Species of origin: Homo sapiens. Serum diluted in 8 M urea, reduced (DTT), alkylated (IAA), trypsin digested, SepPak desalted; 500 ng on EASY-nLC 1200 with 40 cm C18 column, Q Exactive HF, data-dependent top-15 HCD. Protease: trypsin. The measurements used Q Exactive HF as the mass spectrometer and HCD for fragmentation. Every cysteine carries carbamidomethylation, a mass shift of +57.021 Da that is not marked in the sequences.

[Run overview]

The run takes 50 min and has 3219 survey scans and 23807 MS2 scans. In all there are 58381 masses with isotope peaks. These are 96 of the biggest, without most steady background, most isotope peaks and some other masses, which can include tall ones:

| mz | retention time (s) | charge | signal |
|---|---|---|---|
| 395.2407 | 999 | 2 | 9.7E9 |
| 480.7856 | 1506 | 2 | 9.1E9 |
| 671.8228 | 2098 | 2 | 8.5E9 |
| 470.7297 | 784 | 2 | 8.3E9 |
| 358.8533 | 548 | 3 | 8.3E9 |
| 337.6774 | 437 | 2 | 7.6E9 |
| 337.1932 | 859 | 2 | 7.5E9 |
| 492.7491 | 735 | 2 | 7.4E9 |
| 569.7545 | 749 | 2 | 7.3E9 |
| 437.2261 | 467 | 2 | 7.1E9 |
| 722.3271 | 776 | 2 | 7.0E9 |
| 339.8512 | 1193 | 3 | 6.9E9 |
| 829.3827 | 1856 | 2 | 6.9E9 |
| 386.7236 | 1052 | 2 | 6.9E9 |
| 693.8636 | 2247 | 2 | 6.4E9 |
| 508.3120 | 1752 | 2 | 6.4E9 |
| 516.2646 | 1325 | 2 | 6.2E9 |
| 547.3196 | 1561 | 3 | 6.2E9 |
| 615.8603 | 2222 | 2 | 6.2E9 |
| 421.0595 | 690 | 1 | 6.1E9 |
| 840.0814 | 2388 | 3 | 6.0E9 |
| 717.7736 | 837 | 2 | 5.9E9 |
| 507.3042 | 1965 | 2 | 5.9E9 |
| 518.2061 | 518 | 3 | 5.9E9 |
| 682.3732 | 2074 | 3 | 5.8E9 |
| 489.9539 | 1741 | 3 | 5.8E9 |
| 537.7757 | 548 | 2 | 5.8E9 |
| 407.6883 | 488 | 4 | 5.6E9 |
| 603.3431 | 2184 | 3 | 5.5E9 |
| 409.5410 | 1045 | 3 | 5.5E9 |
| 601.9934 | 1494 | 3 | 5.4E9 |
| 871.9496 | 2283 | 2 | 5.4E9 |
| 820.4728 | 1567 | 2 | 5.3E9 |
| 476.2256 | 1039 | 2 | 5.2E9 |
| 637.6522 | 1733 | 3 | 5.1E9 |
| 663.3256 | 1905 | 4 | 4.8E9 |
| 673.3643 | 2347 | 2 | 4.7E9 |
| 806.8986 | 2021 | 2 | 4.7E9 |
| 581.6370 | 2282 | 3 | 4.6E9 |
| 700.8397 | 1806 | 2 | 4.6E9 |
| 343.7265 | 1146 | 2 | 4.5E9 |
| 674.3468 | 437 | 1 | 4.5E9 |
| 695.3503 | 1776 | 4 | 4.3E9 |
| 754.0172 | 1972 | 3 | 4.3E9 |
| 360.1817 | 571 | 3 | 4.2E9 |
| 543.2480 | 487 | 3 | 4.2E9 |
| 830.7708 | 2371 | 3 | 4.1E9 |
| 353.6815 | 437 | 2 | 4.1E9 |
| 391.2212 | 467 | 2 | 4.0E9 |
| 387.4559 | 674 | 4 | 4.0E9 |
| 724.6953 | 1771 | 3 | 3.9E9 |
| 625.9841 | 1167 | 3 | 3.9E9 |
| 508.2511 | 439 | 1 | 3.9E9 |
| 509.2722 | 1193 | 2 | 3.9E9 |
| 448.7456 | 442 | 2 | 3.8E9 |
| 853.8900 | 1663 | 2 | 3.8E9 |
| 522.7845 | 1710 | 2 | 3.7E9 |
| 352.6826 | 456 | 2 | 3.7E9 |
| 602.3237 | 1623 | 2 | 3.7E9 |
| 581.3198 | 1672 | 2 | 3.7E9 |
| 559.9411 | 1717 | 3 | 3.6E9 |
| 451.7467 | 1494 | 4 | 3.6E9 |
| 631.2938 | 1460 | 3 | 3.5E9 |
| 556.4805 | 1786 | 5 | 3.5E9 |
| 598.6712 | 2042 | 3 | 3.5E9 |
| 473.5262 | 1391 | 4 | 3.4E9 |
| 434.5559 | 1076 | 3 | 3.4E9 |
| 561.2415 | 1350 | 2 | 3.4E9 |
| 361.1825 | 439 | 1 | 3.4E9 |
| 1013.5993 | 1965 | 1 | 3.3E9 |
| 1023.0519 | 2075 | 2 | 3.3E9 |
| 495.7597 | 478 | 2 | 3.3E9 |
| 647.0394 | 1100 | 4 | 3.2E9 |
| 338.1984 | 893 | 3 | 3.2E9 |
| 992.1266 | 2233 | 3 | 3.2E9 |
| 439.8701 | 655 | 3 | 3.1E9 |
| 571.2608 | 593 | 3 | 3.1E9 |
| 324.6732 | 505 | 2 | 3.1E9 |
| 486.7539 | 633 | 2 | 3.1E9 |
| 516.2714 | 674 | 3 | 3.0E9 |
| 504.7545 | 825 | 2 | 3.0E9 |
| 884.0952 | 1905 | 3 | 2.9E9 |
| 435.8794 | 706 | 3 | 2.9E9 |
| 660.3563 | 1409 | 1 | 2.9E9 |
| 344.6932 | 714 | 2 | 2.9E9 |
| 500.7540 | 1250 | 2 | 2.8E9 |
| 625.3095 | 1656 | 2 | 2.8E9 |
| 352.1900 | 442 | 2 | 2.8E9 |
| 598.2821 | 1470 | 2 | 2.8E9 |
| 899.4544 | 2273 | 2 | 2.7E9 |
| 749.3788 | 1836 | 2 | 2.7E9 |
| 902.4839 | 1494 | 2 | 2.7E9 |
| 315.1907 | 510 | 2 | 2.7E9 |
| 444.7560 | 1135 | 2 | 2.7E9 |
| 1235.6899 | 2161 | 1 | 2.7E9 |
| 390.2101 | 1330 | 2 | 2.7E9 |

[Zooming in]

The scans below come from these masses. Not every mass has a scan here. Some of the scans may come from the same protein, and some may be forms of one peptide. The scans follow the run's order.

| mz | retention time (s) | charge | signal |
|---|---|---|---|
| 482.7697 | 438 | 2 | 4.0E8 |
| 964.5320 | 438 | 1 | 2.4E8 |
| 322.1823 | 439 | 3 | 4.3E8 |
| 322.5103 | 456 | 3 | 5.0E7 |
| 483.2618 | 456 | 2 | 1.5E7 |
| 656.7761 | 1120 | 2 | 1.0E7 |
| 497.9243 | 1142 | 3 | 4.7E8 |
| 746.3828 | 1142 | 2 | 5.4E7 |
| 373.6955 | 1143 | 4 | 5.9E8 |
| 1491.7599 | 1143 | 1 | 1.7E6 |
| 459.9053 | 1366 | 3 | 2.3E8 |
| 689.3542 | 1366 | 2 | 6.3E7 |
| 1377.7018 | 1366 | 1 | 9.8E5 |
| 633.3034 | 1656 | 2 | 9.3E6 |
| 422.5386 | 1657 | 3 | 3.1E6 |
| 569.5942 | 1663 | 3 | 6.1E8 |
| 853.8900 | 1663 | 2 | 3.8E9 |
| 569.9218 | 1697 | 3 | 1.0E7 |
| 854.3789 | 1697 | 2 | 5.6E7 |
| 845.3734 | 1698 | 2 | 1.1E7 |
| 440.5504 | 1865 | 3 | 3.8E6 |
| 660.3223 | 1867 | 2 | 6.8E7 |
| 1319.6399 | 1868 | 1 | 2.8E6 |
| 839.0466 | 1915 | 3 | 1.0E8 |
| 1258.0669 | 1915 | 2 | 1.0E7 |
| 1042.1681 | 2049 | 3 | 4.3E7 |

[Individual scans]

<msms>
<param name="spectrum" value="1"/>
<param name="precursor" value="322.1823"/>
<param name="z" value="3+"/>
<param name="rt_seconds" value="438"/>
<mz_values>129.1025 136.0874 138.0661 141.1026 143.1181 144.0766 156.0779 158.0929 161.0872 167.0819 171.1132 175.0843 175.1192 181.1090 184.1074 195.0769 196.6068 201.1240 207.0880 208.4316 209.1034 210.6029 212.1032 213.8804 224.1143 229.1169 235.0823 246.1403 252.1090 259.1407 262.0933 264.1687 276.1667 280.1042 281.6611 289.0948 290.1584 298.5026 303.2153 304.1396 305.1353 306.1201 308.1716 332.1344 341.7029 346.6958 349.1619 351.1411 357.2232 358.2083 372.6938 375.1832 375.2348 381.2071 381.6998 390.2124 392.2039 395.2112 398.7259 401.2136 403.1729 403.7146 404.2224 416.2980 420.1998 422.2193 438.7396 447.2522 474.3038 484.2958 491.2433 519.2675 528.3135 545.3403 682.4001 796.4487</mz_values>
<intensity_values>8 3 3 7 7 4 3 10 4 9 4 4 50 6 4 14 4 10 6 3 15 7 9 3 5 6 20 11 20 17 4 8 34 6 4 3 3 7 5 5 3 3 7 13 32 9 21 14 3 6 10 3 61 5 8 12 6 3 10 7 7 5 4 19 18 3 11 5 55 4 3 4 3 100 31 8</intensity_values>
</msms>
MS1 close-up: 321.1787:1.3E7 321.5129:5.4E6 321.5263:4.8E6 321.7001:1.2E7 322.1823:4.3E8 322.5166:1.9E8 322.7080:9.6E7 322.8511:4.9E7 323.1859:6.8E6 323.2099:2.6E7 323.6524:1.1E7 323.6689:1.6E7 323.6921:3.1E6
Best hit: APNHAVVTR
Probability: 99%
Source protein: Serotransferrin (TF, P02787)
Ions assigned: 141.1026 a2 | 143.1181 internal AV-CO | 158.0929 y1-NH3 | 171.1132 internal AV | 175.1192 y1 | 181.1090 internal HA-CO | 184.1074 internal PN-CO | 201.1240 internal VT | 209.1034 internal HA | 210.6029 b4++ | 212.1032 internal PN | 224.1143 internal NH-CO | 252.1090 internal NH | 259.1407 y2-NH3 | 264.1687 y5-H2O++ | 276.1667 y2 | 298.5026 y8+++ | 308.1716 internal HAV | 341.7029 y6++ | 349.1619 internal PNH | 357.2232 y3-H2O | 358.2083 y3-NH3 | 375.2348 y3 | 390.2124 y7-NH3++ | 392.2039 a4 | 398.7259 y7++ | 403.1729 b4-NH3 | 420.1998 b4 | 438.7396 y8-NH3++ | 447.2522 y8++ | 474.3038 y4 | 519.2675 internal PNHAV | 528.3135 y5-NH3 | 545.3403 y5 | 682.4001 y6 | 796.4487 y7

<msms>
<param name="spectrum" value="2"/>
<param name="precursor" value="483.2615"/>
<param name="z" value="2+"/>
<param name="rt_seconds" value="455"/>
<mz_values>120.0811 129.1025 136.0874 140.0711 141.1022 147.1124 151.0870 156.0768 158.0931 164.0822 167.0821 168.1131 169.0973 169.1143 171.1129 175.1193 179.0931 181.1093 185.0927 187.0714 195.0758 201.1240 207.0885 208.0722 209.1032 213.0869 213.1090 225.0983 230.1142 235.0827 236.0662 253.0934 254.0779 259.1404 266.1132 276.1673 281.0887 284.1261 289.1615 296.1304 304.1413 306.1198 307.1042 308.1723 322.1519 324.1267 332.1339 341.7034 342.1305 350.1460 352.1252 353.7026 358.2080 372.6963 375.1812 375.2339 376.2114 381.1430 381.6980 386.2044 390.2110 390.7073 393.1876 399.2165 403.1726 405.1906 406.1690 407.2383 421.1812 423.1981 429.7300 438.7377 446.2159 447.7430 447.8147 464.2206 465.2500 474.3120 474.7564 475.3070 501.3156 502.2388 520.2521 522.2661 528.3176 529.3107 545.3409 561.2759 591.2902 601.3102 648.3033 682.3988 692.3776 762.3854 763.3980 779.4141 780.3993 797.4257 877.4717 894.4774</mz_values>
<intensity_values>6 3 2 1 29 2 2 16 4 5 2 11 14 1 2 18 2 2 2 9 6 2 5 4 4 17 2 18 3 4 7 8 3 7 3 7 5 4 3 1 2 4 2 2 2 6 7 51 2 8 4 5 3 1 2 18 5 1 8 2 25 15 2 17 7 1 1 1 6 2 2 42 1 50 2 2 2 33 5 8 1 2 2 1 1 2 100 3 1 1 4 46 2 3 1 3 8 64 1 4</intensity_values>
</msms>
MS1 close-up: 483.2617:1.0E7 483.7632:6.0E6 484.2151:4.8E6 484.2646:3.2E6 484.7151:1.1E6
Compared with scan 1, this peptide measures about 0.98 Da heavier. The peaks in common include that scan's y1, y2, y3, y5, y6 and y6++. Moved by the same mass, divided by the ion's charge: that scan's b4 to 421.1812, y7 to 797.4257, y7++ to 399.2165, y8++ to 447.7430.
Best hit: APN[Deamidated]HAVVTR
Probability: 99%
Source protein: Serotransferrin (TF, P02787)
Ions assigned: 141.1022 a2 | 151.0870 b2-H2O | 158.0931 y1-NH3 | 169.0973 b2 | 171.1129 internal AV | 175.1193 y1 | 181.1093 internal HA-CO | 185.0927 internal PN[Deamidated]-CO | 201.1240 internal VT | 209.1032 internal HA | 213.0869 internal PN[Deamidated] | 225.0983 internal N[Deamidated]H-CO | 253.0934 internal N[Deamidated]H | 259.1404 y2-NH3 | 266.1132 b3-H2O | 276.1673 y2 | 284.1261 b3 | 308.1723 internal HAV | 341.7034 y6++ | 350.1460 internal PN[Deamidated]H | 358.2080 y3-NH3 | 375.2339 y3 | 390.2110 y7-H2O++ | 390.7073 y7-NH3++ | 393.1876 a4 | 399.2165 y7++ | 403.1726 b4-H2O | 407.2383 internal HAVV | 421.1812 b4 | 423.1981 internal N[Deamidated]HAV | 438.7377 y8-H2O++ | 447.7430 y8++ | 520.2521 internal PN[Deamidated]HAV | 528.3176 y5-NH3 | 545.3409 y5 | 591.2902 b6 | 682.3988 y6 | 779.4141 y7-H2O | 780.3993 y7-NH3 | 797.4257 y7 | 894.4774 y8

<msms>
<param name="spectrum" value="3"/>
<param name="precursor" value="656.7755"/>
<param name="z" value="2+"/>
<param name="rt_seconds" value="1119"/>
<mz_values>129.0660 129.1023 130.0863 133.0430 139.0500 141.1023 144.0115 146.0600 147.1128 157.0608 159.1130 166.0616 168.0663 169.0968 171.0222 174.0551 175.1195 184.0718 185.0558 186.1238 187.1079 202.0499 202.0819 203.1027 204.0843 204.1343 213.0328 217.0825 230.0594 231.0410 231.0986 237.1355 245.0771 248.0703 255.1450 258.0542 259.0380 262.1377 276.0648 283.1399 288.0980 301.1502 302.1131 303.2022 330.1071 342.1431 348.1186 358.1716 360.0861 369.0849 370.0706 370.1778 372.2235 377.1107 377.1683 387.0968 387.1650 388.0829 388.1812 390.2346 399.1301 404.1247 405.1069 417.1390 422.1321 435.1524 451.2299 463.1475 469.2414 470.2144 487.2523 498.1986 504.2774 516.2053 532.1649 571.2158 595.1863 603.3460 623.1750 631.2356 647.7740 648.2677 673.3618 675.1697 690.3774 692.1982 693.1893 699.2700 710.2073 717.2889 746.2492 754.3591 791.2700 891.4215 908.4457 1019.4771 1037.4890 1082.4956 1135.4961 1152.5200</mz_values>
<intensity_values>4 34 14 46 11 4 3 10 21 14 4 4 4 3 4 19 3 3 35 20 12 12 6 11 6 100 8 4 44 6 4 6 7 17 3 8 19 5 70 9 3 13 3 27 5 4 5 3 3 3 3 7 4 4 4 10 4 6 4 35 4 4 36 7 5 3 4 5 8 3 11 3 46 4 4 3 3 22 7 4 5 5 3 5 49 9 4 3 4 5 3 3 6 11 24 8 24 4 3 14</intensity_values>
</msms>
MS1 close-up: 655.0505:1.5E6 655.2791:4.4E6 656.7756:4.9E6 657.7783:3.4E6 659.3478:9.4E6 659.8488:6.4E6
Best hit: CDEW[Dioxidation]SVNSVGK
Probability: 90%
Source protein: Serotransferrin (TF, P02787)
Ions assigned: 129.1023 y1-H2O | 130.0863 y1-NH3 | 133.0430 a1 | 147.1128 y1 | 184.0718 internal NS-H2O | 186.1238 y2-H2O | 187.1079 y2-NH3 | 202.0819 internal NS | 204.1343 y2 | 217.0825 internal DE-CO | 245.0771 internal DE | 248.0703 a2 | 258.0542 b2-H2O | 276.0648 b2 | 283.1399 internal SVN-H2O | 301.1502 internal SVN | 303.2022 y3 | 330.1071 internal EW[Dioxidation]-H2O | 348.1186 internal EW[Dioxidation] | 358.1716 internal NSVG | 372.2235 y4-H2O | 377.1107 a3 | 387.0968 b3-H2O | 388.1812 internal SVNS | 390.2346 y4 | 405.1069 b3 | 417.1390 internal EW[Dioxidation]S-H2O | 435.1524 internal EW[Dioxidation]S | 463.1475 internal DEW[Dioxidation] | 487.2523 y5-NH3 | 504.2774 y5 | 603.3460 y6 | 623.1750 b4 | 647.7740 p-H2O++ | 648.2677 p-NH3++ | 690.3774 y7 | 692.1982 b5-H2O | 710.2073 b5 | 791.2700 b6-H2O | 891.4215 y8-NH3 | 908.4457 y8 | 1019.4771 y9-H2O | 1037.4890 y9 | 1135.4961 y10-NH3 | 1152.5200 y10

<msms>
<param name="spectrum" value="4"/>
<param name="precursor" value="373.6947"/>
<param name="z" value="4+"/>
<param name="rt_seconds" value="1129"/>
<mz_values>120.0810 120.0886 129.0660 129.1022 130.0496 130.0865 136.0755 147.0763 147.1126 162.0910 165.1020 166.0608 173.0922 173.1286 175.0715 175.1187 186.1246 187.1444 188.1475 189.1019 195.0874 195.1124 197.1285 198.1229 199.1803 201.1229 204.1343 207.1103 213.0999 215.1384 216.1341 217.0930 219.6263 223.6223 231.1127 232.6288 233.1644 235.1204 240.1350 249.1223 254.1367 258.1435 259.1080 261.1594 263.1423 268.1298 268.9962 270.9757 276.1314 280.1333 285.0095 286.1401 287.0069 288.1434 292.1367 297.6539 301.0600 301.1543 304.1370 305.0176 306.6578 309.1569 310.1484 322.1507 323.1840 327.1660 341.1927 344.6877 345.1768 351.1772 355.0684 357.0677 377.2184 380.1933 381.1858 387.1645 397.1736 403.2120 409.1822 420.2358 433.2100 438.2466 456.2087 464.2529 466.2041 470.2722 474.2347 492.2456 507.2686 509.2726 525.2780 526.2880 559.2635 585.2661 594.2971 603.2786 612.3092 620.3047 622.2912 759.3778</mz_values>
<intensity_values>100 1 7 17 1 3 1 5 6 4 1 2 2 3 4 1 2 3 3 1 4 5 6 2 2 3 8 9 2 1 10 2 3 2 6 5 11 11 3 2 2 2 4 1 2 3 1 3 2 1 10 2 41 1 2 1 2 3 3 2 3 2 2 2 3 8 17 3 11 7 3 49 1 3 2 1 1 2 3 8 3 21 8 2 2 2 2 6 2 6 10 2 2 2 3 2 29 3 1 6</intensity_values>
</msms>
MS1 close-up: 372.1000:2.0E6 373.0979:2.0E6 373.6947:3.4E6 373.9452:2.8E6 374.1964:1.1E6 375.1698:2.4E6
Best hit: SKEFQLFSSPHGK
Probability: 99%
Source protein: Serotransferrin (TF, P02787)
Ions assigned: 120.0810 imm(F) | 129.1022 y1-H2O | 130.0865 y1-NH3 | 147.0763 internal SS-CO | 147.1126 y1 | 173.0922 b3++ | 175.0715 internal SS | 186.1246 y2-H2O | 195.0874 internal HG | 198.1229 b2-H2O | 204.1343 y2 | 216.1341 b2 | 219.6263 y4++ | 233.1644 internal LF-CO | 235.1204 internal PH | 240.1350 internal KE-H2O | 254.1367 y5-H2O++ | 258.1435 internal KE | 261.1594 internal LF | 263.1423 y5++ | 297.6539 y6-H2O++ | 306.6578 y6++ | 322.1507 internal SPH | 323.1840 y3-H2O | 327.1660 b3-H2O | 341.1927 y3 | 345.1768 b3 | 380.1933 y7++ | 409.1822 internal SSPH | 420.2358 y4-H2O | 438.2466 y4 | 464.2529 a4 | 474.2347 b4-H2O | 492.2456 b4 | 507.2686 y5-H2O | 525.2780 y5 | 594.2971 y6-H2O | 603.2786 b5-NH3 | 612.3092 y6 | 620.3047 b5 | 759.3778 y7

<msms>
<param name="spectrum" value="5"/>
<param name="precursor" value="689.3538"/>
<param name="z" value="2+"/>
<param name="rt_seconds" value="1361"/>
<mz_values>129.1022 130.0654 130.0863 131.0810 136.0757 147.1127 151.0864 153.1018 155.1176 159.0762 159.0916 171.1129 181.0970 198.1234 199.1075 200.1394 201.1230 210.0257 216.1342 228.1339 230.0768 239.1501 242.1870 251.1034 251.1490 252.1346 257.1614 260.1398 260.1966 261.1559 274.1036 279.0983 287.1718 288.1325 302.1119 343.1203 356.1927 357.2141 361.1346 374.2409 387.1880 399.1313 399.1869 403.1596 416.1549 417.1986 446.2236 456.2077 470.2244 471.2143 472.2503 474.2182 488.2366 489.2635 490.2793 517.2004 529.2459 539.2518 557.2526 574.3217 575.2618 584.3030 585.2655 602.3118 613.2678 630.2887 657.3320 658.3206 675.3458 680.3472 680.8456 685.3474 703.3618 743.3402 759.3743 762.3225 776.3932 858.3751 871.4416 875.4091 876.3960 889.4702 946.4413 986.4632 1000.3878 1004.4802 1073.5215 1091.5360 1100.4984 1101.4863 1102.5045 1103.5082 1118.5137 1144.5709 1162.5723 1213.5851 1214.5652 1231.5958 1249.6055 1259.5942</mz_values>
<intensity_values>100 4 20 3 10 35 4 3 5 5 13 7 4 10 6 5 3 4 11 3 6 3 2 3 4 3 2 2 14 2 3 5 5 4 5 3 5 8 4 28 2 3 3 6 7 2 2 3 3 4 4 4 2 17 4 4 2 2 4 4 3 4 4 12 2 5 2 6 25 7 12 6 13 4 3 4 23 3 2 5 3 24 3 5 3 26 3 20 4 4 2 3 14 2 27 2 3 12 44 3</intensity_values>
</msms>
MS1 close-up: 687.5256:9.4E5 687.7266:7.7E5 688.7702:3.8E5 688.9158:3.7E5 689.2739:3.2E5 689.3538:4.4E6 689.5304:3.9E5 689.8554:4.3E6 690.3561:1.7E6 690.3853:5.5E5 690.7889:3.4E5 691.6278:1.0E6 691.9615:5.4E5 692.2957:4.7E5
Best hit: KSASDLTWDNLK
Probability: 99%
Source protein: Serotransferrin (TF, P02787)
Ions assigned: 129.1022 y1-H2O | 130.0863 y1-NH3 | 131.0810 internal SA-CO | 147.1127 y1 | 159.0762 internal SA | 159.0916 imm(W) | 198.1234 b2-H2O | 199.1075 b2-NH3 | 200.1394 internal NL-CO | 216.1342 b2 | 228.1339 internal NL | 230.0768 internal DN | 242.1870 y2-H2O | 260.1398 internal TW-CO | 260.1966 y2 | 274.1036 internal ASD | 287.1718 b3 | 288.1325 internal TW | 302.1119 internal WD | 356.1927 b4-H2O | 357.2141 y3-NH3 | 361.1346 internal SASD | 374.2409 y3 | 387.1880 internal ASDL | 403.1596 internal TWD | 416.1549 internal WDN | 417.1986 internal SDLT | 471.2143 b5-H2O | 489.2635 y4 | 517.2004 internal TWDN | 574.3217 a6 | 584.3030 b6-H2O | 602.3118 b6 | 657.3320 y5-H2O | 658.3206 y5-NH3 | 675.3458 y5 | 680.3472 p-H2O++ | 680.8456 p-NH3++ | 685.3474 b7-H2O | 703.3618 b7 | 759.3743 y6-NH3 | 776.3932 y6 | 889.4702 y7 | 986.4632 b9-H2O | 1073.5215 y9-H2O | 1091.5360 y9 | 1100.4984 b10-H2O | 1101.4863 b10-NH3 | 1118.5137 b10 | 1144.5709 y10-H2O | 1162.5723 y10 | 1213.5851 b11-H2O | 1214.5652 b11-NH3 | 1231.5958 b11 | 1249.6055 y11

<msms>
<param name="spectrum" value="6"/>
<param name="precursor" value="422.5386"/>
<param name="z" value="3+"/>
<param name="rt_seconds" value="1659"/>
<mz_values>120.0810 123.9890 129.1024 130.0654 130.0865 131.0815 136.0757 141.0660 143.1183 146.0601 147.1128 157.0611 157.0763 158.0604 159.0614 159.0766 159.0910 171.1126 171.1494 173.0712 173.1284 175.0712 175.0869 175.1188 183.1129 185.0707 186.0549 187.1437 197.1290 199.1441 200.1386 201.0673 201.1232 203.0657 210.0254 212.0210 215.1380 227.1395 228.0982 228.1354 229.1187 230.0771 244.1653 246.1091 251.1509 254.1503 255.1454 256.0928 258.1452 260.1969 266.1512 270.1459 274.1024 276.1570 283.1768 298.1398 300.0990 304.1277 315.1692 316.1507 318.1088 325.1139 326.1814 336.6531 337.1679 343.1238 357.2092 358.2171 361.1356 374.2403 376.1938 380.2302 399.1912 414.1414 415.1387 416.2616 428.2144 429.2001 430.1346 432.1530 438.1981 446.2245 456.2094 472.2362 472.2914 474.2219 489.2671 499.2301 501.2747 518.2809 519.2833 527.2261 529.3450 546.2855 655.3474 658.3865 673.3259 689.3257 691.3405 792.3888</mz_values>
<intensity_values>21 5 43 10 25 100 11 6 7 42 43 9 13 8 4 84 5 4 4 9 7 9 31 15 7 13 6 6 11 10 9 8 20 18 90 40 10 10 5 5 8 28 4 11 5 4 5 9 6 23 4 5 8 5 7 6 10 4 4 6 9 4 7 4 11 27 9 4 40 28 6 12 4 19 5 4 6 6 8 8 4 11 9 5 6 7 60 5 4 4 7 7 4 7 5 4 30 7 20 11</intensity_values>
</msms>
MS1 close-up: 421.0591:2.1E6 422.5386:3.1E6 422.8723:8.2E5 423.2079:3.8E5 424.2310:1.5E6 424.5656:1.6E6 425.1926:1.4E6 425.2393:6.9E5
Against scan 5, this peptide measures about 112.10 Da lighter. Shared peaks include scan 5's y1, y2, y3 and y4.
Best hit: SASDLTW[Oxidation]DNLK
Probability: 90%
Source protein: Serotransferrin (TF, P02787)
Ions assigned: 129.1024 y1-H2O | 130.0865 y1-NH3 | 131.0815 a2 | 141.0660 b2-H2O | 147.1128 y1 | 159.0766 b2 | 159.0910 imm(W) | 175.0712 internal SD-CO | 187.1437 internal LT-CO | 197.1290 internal LT-H2O | 200.1386 internal NL-CO | 201.1232 internal DL-CO | 203.0657 internal SD | 215.1380 internal LT | 228.0982 b3-H2O | 228.1354 internal NL | 229.1187 internal DL | 230.0771 internal DN | 246.1091 b3 | 256.0928 internal ASD-H2O | 260.1969 y2 | 274.1024 internal ASD | 298.1398 internal SDL-H2O | 304.1277 internal TW[Oxidation] | 316.1507 internal SDL | 318.1088 internal W[Oxidation]D | 337.1679 y5-H2O++ | 343.1238 b4-H2O | 357.2092 y3-NH3 | 361.1356 b4 | 374.2403 y3 | 432.1530 internal W[Oxidation]DN | 446.2245 a5 | 456.2094 b5-H2O | 472.2362 y4-NH3 | 474.2219 b5 | 489.2671 y4 | 673.3259 y5-H2O | 691.3405 y5 | 792.3888 y6

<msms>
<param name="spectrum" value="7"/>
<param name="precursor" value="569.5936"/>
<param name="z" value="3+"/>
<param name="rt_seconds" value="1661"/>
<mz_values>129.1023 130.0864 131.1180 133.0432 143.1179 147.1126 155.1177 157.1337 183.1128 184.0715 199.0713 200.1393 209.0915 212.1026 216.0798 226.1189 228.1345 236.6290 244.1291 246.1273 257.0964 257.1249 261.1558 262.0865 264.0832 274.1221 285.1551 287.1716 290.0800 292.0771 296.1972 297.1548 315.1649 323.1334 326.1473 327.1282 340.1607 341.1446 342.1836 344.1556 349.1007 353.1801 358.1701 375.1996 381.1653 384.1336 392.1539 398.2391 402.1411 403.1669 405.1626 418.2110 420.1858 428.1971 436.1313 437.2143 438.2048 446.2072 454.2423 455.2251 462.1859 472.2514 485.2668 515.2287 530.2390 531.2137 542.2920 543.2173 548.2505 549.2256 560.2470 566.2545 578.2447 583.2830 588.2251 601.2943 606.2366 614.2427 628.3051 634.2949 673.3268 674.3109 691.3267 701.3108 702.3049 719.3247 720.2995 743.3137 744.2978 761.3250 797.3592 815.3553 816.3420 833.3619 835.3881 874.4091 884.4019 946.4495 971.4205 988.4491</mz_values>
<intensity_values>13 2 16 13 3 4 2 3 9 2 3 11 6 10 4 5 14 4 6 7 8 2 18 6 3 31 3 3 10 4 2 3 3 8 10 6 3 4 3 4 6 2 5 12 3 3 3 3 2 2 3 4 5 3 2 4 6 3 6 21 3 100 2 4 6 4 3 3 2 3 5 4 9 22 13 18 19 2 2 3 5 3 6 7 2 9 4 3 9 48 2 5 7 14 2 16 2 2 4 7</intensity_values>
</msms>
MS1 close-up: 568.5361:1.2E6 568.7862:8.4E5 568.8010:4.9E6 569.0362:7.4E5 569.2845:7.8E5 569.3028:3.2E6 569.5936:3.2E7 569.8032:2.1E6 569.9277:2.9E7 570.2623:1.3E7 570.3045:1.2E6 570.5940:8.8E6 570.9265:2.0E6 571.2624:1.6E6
Best hit: LCMGSGLNLCEPNNK
Probability: 99%
Source protein: Serotransferrin (TF, P02787)
Ions assigned: 129.1023 y1-H2O | 130.0864 y1-NH3 | 133.0432 imm(C(cam)) | 147.1126 y1 | 200.1393 internal LN-CO | 212.1026 internal PN | 228.1345 internal LN | 236.6290 y4++ | 244.1291 y2-NH3 | 246.1273 a2 | 261.1558 y2 | 262.0865 internal CE-CO | 264.0832 internal CM-CO | 274.1221 b2 | 285.1551 internal GLN | 290.0800 internal CE | 292.0771 internal CM | 315.1649 internal GSGL | 323.1334 internal EPN-H2O | 326.1473 internal PNN | 341.1446 internal EPN | 349.1007 internal CMG | 358.1701 y3-NH3 | 375.1996 y3 | 381.1653 y6++ | 398.2391 internal GLNL | 403.1669 internal LCE | 405.1626 b3 | 436.1313 internal CMGS | 454.2423 y4-H2O | 455.2251 y4-NH3 | 462.1859 b4 | 472.2514 y4 | 578.2447 a6 | 583.2830 y5-H2O | 588.2251 b6-H2O | 601.2943 y5 | 606.2366 b6 | 691.3267 a7 | 701.3108 b7-H2O | 719.3247 b7 | 743.3137 y6-H2O | 744.2978 y6-NH3 | 761.3250 y6 | 815.3553 b8-H2O | 816.3420 b8-NH3 | 833.3619 b8 | 874.4091 y7 | 946.4495 b9 | 971.4205 y8-NH3 | 988.4491 y8

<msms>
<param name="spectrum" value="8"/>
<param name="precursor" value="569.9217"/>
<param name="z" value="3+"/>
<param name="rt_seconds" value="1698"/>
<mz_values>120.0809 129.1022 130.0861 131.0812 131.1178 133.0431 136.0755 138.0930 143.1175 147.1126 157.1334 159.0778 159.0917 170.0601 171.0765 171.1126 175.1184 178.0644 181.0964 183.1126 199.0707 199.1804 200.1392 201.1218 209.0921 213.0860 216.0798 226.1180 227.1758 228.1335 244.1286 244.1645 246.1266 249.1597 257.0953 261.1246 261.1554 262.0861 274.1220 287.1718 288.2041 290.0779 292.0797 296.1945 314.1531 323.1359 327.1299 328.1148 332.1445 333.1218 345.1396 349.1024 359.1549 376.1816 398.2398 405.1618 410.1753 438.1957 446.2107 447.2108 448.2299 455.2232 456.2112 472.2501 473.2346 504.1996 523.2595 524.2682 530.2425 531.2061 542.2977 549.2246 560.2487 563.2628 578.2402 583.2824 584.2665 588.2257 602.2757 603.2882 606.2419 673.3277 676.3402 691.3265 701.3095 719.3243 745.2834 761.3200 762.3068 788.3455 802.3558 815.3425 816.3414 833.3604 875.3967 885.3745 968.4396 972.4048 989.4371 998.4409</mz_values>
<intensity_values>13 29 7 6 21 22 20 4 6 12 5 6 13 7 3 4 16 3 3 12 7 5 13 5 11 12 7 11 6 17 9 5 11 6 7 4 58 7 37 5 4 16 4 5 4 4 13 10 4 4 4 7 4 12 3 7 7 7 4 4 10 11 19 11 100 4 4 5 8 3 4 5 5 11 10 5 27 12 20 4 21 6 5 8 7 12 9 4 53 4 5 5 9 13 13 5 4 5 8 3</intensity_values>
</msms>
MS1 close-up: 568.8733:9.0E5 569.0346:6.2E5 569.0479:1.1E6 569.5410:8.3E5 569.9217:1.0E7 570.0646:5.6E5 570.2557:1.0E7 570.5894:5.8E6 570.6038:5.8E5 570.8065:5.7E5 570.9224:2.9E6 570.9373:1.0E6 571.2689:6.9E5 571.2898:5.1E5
Relative to scan 7, the neutral mass is about 0.98 Da heavier. The peaks in common include that scan's b2, b3, b6, b7, b8, y1 and y2. Moved by the same mass: scan 7's y3 to 376.1816, y4 to 473.2346, y5 to 602.2757, y6 to 762.3068, y7 to 875.3967.
Best hit: LCMGSGLNLCEPN[Deamidated]NK
Probability: 95%
Source protein: Serotransferrin (TF, P02787)
Ions assigned: 129.1022 y1-H2O | 130.0861 y1-NH3 | 131.0812 y2++ | 133.0431 imm(C(cam)) | 143.1175 internal GL-CO | 147.1126 y1 | 171.1126 internal GL | 200.1392 internal LN-CO | 213.0860 internal PN[Deamidated] | 228.1335 internal LN | 244.1286 y2-NH3 | 246.1266 a2 | 261.1554 y2 | 262.0861 internal CE-CO | 274.1220 b2 | 290.0779 internal CE | 292.0797 internal CM | 327.1299 internal PN[Deamidated]N | 333.1218 internal MGSG | 349.1024 internal CMG | 359.1549 y3-NH3 | 376.1816 y3 | 398.2398 internal GLNL | 405.1618 b3 | 438.1957 y7++ | 455.2232 y4-H2O | 456.2112 y4-NH3 | 473.2346 y4 | 531.2061 b5-H2O | 578.2402 a6 | 584.2665 y5-H2O | 588.2257 b6-H2O | 602.2757 y5 | 606.2419 b6 | 691.3265 a7 | 701.3095 b7-H2O | 719.3243 b7 | 745.2834 y6-NH3 | 762.3068 y6 | 815.3425 b8-H2O | 816.3414 b8-NH3 | 833.3604 b8 | 875.3967 y7 | 972.4048 y8-NH3 | 989.4371 y8

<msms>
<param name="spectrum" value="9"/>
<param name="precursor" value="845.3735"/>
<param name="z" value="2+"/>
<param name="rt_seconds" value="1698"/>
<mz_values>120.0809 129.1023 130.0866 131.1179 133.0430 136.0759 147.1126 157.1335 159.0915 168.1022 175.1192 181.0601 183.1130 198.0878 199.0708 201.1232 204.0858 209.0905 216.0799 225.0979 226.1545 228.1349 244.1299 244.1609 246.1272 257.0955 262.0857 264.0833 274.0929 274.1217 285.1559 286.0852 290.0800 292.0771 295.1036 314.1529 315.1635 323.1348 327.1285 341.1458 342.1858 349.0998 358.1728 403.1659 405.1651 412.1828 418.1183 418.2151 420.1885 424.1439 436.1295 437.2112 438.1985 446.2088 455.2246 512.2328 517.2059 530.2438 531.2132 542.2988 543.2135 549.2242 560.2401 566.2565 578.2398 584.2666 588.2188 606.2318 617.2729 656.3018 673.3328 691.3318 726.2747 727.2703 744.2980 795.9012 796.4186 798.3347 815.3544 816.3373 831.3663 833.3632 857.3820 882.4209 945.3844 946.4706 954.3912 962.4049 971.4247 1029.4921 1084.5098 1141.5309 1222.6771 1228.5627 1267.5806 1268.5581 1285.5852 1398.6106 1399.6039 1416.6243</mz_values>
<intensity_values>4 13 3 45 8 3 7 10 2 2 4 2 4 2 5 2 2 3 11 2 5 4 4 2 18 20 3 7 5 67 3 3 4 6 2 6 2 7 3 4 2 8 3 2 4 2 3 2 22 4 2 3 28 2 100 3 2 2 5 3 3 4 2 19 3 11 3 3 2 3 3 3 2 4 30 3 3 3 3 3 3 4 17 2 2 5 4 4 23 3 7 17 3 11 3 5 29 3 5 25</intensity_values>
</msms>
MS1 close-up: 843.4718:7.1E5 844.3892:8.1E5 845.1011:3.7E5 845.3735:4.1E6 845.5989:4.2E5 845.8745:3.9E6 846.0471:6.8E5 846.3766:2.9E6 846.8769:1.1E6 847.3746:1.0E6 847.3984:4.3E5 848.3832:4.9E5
Against scan 7, the neutral mass is about 17.03 Da lighter. Recurring here: that scan's b2, b3, b6, b8 and y1. Moved by the same mass: that scan's y2 to 244.1299, y3 to 358.1728, y4 to 455.2246, y5 to 584.2666, y6 to 744.2980.
Best hit: LCMGSGLNLCEPNN[Ammonia-loss]K
Probability: 60%
Competing matches: LCMGSGLNLCEPN[Ammonia-loss]NK, 15%
The peaks do not settle the modification site.
Source protein: Serotransferrin (TF, P02787), if the peptide is right
Ions assigned, assuming the first: 129.1023 y1-H2O | 130.0866 y1-NH3 | 133.0430 imm(C(cam)) | 147.1126 y1 | 228.1349 internal LN | 244.1299 y2 | 246.1272 a2 | 262.0857 internal CE-CO | 264.0833 internal CM-CO | 274.1217 b2 | 285.1559 internal GLN | 290.0800 internal CE | 292.0771 internal CM | 315.1635 internal GSGL | 341.1458 y3-NH3 | 349.0998 internal CMG | 358.1728 y3 | 403.1659 internal LCE | 405.1651 b3 | 420.1885 y7-H2O++ | 436.1295 internal CMGS | 437.2112 y4-H2O | 438.1985 y4-NH3 | 455.2246 y4 | 517.2059 internal NLCE | 566.2565 y5-H2O | 578.2398 a6 | 584.2666 y5 | 606.2318 b6 | 727.2703 y6-NH3 | 744.2980 y6 | 815.3544 b8-H2O | 816.3373 b8-NH3 | 833.3632 b8 | 857.3820 y7 | 954.3912 y8-NH3 | 971.4247 y8 | 1084.5098 y9 | 1141.5309 y10 | 1228.5627 y11 | 1267.5806 y12-H2O | 1268.5581 y12-NH3 | 1285.5852 y12 | 1398.6106 y13-H2O | 1399.6039 y13-NH3 | 1416.6243 y13

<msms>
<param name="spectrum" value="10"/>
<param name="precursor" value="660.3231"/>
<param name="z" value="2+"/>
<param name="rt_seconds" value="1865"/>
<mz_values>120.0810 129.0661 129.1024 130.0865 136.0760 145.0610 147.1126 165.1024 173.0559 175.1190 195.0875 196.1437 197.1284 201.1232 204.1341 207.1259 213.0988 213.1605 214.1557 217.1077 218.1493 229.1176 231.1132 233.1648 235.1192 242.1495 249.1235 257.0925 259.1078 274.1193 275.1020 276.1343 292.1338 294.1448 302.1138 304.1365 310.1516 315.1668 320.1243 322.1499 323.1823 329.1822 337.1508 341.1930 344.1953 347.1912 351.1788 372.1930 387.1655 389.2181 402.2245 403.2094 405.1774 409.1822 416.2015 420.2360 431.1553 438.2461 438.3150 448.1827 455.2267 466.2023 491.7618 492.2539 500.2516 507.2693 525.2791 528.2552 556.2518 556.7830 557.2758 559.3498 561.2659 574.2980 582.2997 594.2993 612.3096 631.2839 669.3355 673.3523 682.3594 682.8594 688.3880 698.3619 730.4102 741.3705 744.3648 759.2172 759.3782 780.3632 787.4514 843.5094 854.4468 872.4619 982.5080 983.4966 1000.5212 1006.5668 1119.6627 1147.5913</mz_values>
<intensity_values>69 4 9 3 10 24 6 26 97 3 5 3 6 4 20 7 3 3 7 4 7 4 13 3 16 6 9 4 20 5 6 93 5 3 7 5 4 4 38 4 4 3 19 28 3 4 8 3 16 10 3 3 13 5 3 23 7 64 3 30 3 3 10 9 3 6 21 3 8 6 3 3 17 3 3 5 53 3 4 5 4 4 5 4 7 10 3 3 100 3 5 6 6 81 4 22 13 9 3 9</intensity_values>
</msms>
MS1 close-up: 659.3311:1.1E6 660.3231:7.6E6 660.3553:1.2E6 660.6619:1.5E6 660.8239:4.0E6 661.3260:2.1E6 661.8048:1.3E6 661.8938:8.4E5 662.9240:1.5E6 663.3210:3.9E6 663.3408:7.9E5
Relative to scan 4, this peptide measures about 172.12 Da lighter. Recurring here: scan 4's y1, y2, y3, y4, y5, y6 and y7. Shifted by that mass: that scan's b3 to 173.0559 (b1 here), b4 to 320.1243 (b2 here), b5 to 448.1827 (b3 here).
Best hit: [Carbamyl]-EFQLFSSPHGK
Probability: 90%
Source protein: Serotransferrin (TF, P02787)
Ions assigned: 120.0810 imm(F) | 129.1024 y1-H2O | 130.0865 y1-NH3 | 145.0610 a1 | 147.1126 y1 | 173.0559 b1 | 195.0875 internal HG | 204.1341 y2 | 207.1259 internal PH-CO | 214.1557 internal QL-CO | 235.1192 internal PH | 242.1495 internal QL | 276.1343 internal FQ | 302.1138 b2-H2O | 320.1243 b2 | 322.1499 internal SPH | 323.1823 y3-H2O | 341.1930 y3 | 389.2181 internal FQL | 409.1822 internal SSPH | 420.2360 y4-H2O | 431.1553 b3-NH3 | 438.2461 y4 | 448.1827 b3 | 491.7618 y9-H2O++ | 492.2539 y9-NH3++ | 507.2693 y5-H2O | 525.2791 y5 | 561.2659 b4 | 574.2980 y10++ | 594.2993 y6-H2O | 612.3096 y6 | 741.3705 y7-H2O | 759.3782 y7 | 854.4468 y8-H2O | 872.4619 y8 | 982.5080 y9-H2O | 983.4966 y9-NH3 | 1000.5212 y9 | 1147.5913 y10

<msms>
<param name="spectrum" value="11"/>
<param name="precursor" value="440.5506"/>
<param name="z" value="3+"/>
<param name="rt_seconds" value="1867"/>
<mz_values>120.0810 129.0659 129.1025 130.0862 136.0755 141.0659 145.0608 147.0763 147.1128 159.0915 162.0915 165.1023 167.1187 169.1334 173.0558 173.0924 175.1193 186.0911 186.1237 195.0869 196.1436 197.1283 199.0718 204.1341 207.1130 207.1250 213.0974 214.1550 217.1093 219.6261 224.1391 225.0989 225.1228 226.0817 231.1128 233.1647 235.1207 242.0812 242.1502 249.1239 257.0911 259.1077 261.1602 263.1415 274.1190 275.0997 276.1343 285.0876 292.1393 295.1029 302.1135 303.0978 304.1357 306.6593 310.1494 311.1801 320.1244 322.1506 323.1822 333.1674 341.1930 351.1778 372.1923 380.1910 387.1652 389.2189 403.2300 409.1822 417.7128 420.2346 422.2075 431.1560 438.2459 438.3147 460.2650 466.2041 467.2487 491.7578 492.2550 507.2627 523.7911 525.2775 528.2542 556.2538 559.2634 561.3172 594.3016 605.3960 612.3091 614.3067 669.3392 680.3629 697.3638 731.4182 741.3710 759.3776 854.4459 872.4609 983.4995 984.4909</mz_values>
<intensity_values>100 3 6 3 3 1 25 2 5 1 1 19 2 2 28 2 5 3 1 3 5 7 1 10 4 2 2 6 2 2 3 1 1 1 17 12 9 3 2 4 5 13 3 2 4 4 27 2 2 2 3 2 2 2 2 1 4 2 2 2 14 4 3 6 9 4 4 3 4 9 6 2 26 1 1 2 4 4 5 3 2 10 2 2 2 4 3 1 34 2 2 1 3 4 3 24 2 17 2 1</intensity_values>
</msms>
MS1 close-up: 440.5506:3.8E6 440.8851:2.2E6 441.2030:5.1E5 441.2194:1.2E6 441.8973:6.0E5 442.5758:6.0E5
The same neutral mass as scan 10, in a different charge state and at about the same time. The peaks in common include scan 10's y1, y2, y3, y4, y5, y6, y7 and y8.
Best hit: [Carbamyl]-EFQLFSSPHGK
Probability: 90%
Source protein: Serotransferrin (TF, P02787)
Ions assigned: 120.0810 imm(F) | 129.1025 y1-H2O | 130.0862 y1-NH3 | 145.0608 a1 | 147.1128 y1 | 173.0558 b1 | 186.1237 y2-H2O | 195.0869 internal HG | 204.1341 y2 | 207.1250 internal PH-CO | 214.1550 internal QL-CO | 219.6261 y4++ | 233.1647 internal LF-CO | 235.1207 internal PH | 242.1502 internal QL | 261.1602 internal LF | 263.1415 y5++ | 276.1343 internal FQ | 292.1393 internal PHG | 302.1135 b2-H2O | 306.6593 y6++ | 320.1244 b2 | 322.1506 internal SPH | 323.1822 y3-H2O | 341.1930 y3 | 380.1910 y7++ | 389.2189 internal FQL | 409.1822 internal SSPH | 420.2346 y4-H2O | 431.1560 b3-NH3 | 438.2459 y4 | 491.7578 y9-H2O++ | 492.2550 y9-NH3++ | 507.2627 y5-H2O | 525.2775 y5 | 594.3016 y6-H2O | 612.3091 y6 | 741.3710 y7-H2O | 759.3776 y7 | 854.4459 y8-H2O | 872.4609 y8 | 983.4995 y9-NH3

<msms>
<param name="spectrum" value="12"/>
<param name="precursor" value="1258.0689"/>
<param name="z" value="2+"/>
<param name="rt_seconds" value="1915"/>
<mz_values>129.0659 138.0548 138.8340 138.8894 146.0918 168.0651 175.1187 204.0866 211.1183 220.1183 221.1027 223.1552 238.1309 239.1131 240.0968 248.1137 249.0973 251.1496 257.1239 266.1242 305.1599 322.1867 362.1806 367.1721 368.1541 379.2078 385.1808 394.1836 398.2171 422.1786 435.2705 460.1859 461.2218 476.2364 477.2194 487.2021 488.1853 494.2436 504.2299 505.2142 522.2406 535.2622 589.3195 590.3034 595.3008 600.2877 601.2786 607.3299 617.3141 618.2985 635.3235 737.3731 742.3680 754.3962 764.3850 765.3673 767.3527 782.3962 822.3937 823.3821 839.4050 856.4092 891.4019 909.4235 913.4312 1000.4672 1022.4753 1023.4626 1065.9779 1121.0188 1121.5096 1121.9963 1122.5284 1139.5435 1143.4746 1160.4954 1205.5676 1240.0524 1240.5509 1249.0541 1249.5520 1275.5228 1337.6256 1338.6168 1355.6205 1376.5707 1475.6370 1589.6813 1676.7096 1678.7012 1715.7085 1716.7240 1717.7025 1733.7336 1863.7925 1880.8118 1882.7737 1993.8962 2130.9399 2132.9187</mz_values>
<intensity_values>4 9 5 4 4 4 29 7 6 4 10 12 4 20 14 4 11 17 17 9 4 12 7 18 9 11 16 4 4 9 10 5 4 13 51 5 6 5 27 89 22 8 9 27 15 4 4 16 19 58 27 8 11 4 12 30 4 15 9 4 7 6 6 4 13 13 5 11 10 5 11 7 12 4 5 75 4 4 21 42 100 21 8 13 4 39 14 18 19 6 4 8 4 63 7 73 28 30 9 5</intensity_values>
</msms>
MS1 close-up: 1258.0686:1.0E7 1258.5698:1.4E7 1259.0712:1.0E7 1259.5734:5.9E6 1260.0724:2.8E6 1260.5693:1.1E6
Best hit: QQQHLFGSNVTDCSGNFCLFR
Probability: 99%
Source protein: Serotransferrin (TF, P02787)
Ions assigned: 175.1187 y1 | 223.1552 internal HL-CO | 238.1309 internal QH-CO | 239.1131 b2-H2O | 240.0968 b2-NH3 | 251.1496 internal HL | 257.1239 b2 | 266.1242 internal QH | 305.1599 y2-NH3 | 322.1867 y2 | 367.1721 b3-H2O | 368.1541 b3-NH3 | 379.2078 internal QHL | 385.1808 b3 | 394.1836 internal QQH | 398.2171 internal HLF | 435.2705 y3 | 494.2436 a4 | 504.2299 b4-H2O | 505.2142 b4-NH3 | 522.2406 b4 | 595.3008 y4 | 607.3299 a5 | 617.3141 b5-H2O | 618.2985 b5-NH3 | 635.3235 b5 | 742.3680 y5 | 754.3962 a6 | 764.3850 b6-H2O | 765.3673 b6-NH3 | 782.3962 b6 | 822.3937 b7-NH3 | 856.4092 y6 | 909.4235 b8-NH3 | 913.4312 y7 | 1000.4672 y8 | 1022.4753 b9-H2O | 1023.4626 b9-NH3 | 1065.9779 y18++ | 1122.5284 b10-NH3 | 1143.4746 y9-NH3 | 1160.4954 y9 | 1249.0541 p-H2O++ | 1249.5520 p-NH3++ | 1275.5228 y10 | 1337.6256 b12-H2O | 1338.6168 b12-NH3 | 1355.6205 b12 | 1376.5707 y11 | 1475.6370 y12 | 1589.6813 y13 | 1676.7096 y14 | 1715.7085 y15-H2O | 1716.7240 y15-H2O isotope | 1733.7336 y15 | 1880.8118 y16 | 1993.8962 y17 | 2130.9399 y18

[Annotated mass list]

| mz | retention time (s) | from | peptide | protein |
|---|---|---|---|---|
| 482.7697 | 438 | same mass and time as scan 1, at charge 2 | APNHAVVTR | TF |
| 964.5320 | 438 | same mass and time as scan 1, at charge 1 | APNHAVVTR | TF |
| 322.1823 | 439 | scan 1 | APNHAVVTR | TF |
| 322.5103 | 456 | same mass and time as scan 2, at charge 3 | APN[Deamidated]HAVVTR | TF |
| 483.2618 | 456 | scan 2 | APN[Deamidated]HAVVTR | TF |
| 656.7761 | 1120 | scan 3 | CDEW[Dioxidation]SVNSVGK | TF |
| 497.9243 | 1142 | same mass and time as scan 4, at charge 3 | SKEFQLFSSPHGK | TF |
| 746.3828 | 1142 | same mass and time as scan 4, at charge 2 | SKEFQLFSSPHGK | TF |
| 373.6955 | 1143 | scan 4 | SKEFQLFSSPHGK | TF |
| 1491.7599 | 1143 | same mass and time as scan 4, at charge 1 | SKEFQLFSSPHGK | TF |
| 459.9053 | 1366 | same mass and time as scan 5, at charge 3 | KSASDLTWDNLK | TF |
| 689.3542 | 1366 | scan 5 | KSASDLTWDNLK | TF |
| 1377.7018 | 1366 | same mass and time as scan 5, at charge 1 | KSASDLTWDNLK | TF |
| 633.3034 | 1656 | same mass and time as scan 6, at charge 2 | SASDLTW[Oxidation]DNLK | TF |
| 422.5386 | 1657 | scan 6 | SASDLTW[Oxidation]DNLK | TF |
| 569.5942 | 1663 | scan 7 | LCMGSGLNLCEPNNK | TF |
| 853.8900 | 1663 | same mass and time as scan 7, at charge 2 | LCMGSGLNLCEPNNK | TF |
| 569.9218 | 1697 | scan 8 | LCMGSGLNLCEPN[Deamidated]NK | TF |
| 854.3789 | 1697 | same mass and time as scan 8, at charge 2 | LCMGSGLNLCEPN[Deamidated]NK | TF |
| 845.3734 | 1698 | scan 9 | LCMGSGLNLCEPNN[Ammonia-loss]K (uncertain) | TF, if the peptide is right |
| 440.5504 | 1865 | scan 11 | [Carbamyl]-EFQLFSSPHGK | TF |
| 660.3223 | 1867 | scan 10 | [Carbamyl]-EFQLFSSPHGK | TF |
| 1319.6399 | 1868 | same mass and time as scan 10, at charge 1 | [Carbamyl]-EFQLFSSPHGK | TF |
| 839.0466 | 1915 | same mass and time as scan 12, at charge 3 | QQQHLFGSNVTDCSGNFCLFR | TF |
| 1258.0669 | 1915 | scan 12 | QQQHLFGSNVTDCSGNFCLFR | TF |
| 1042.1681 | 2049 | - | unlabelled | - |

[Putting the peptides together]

- Scans 1, 2, 3, 4, 5, 6, 7, 8, 10, 11 and 12: 8 peptides of Serotransferrin (TF, P02787). These scans cover residues 298-310, 374-384, 453-464, 516-530, 601-609 and 622-642 of its 698 residues. Scan 9 may belong here too.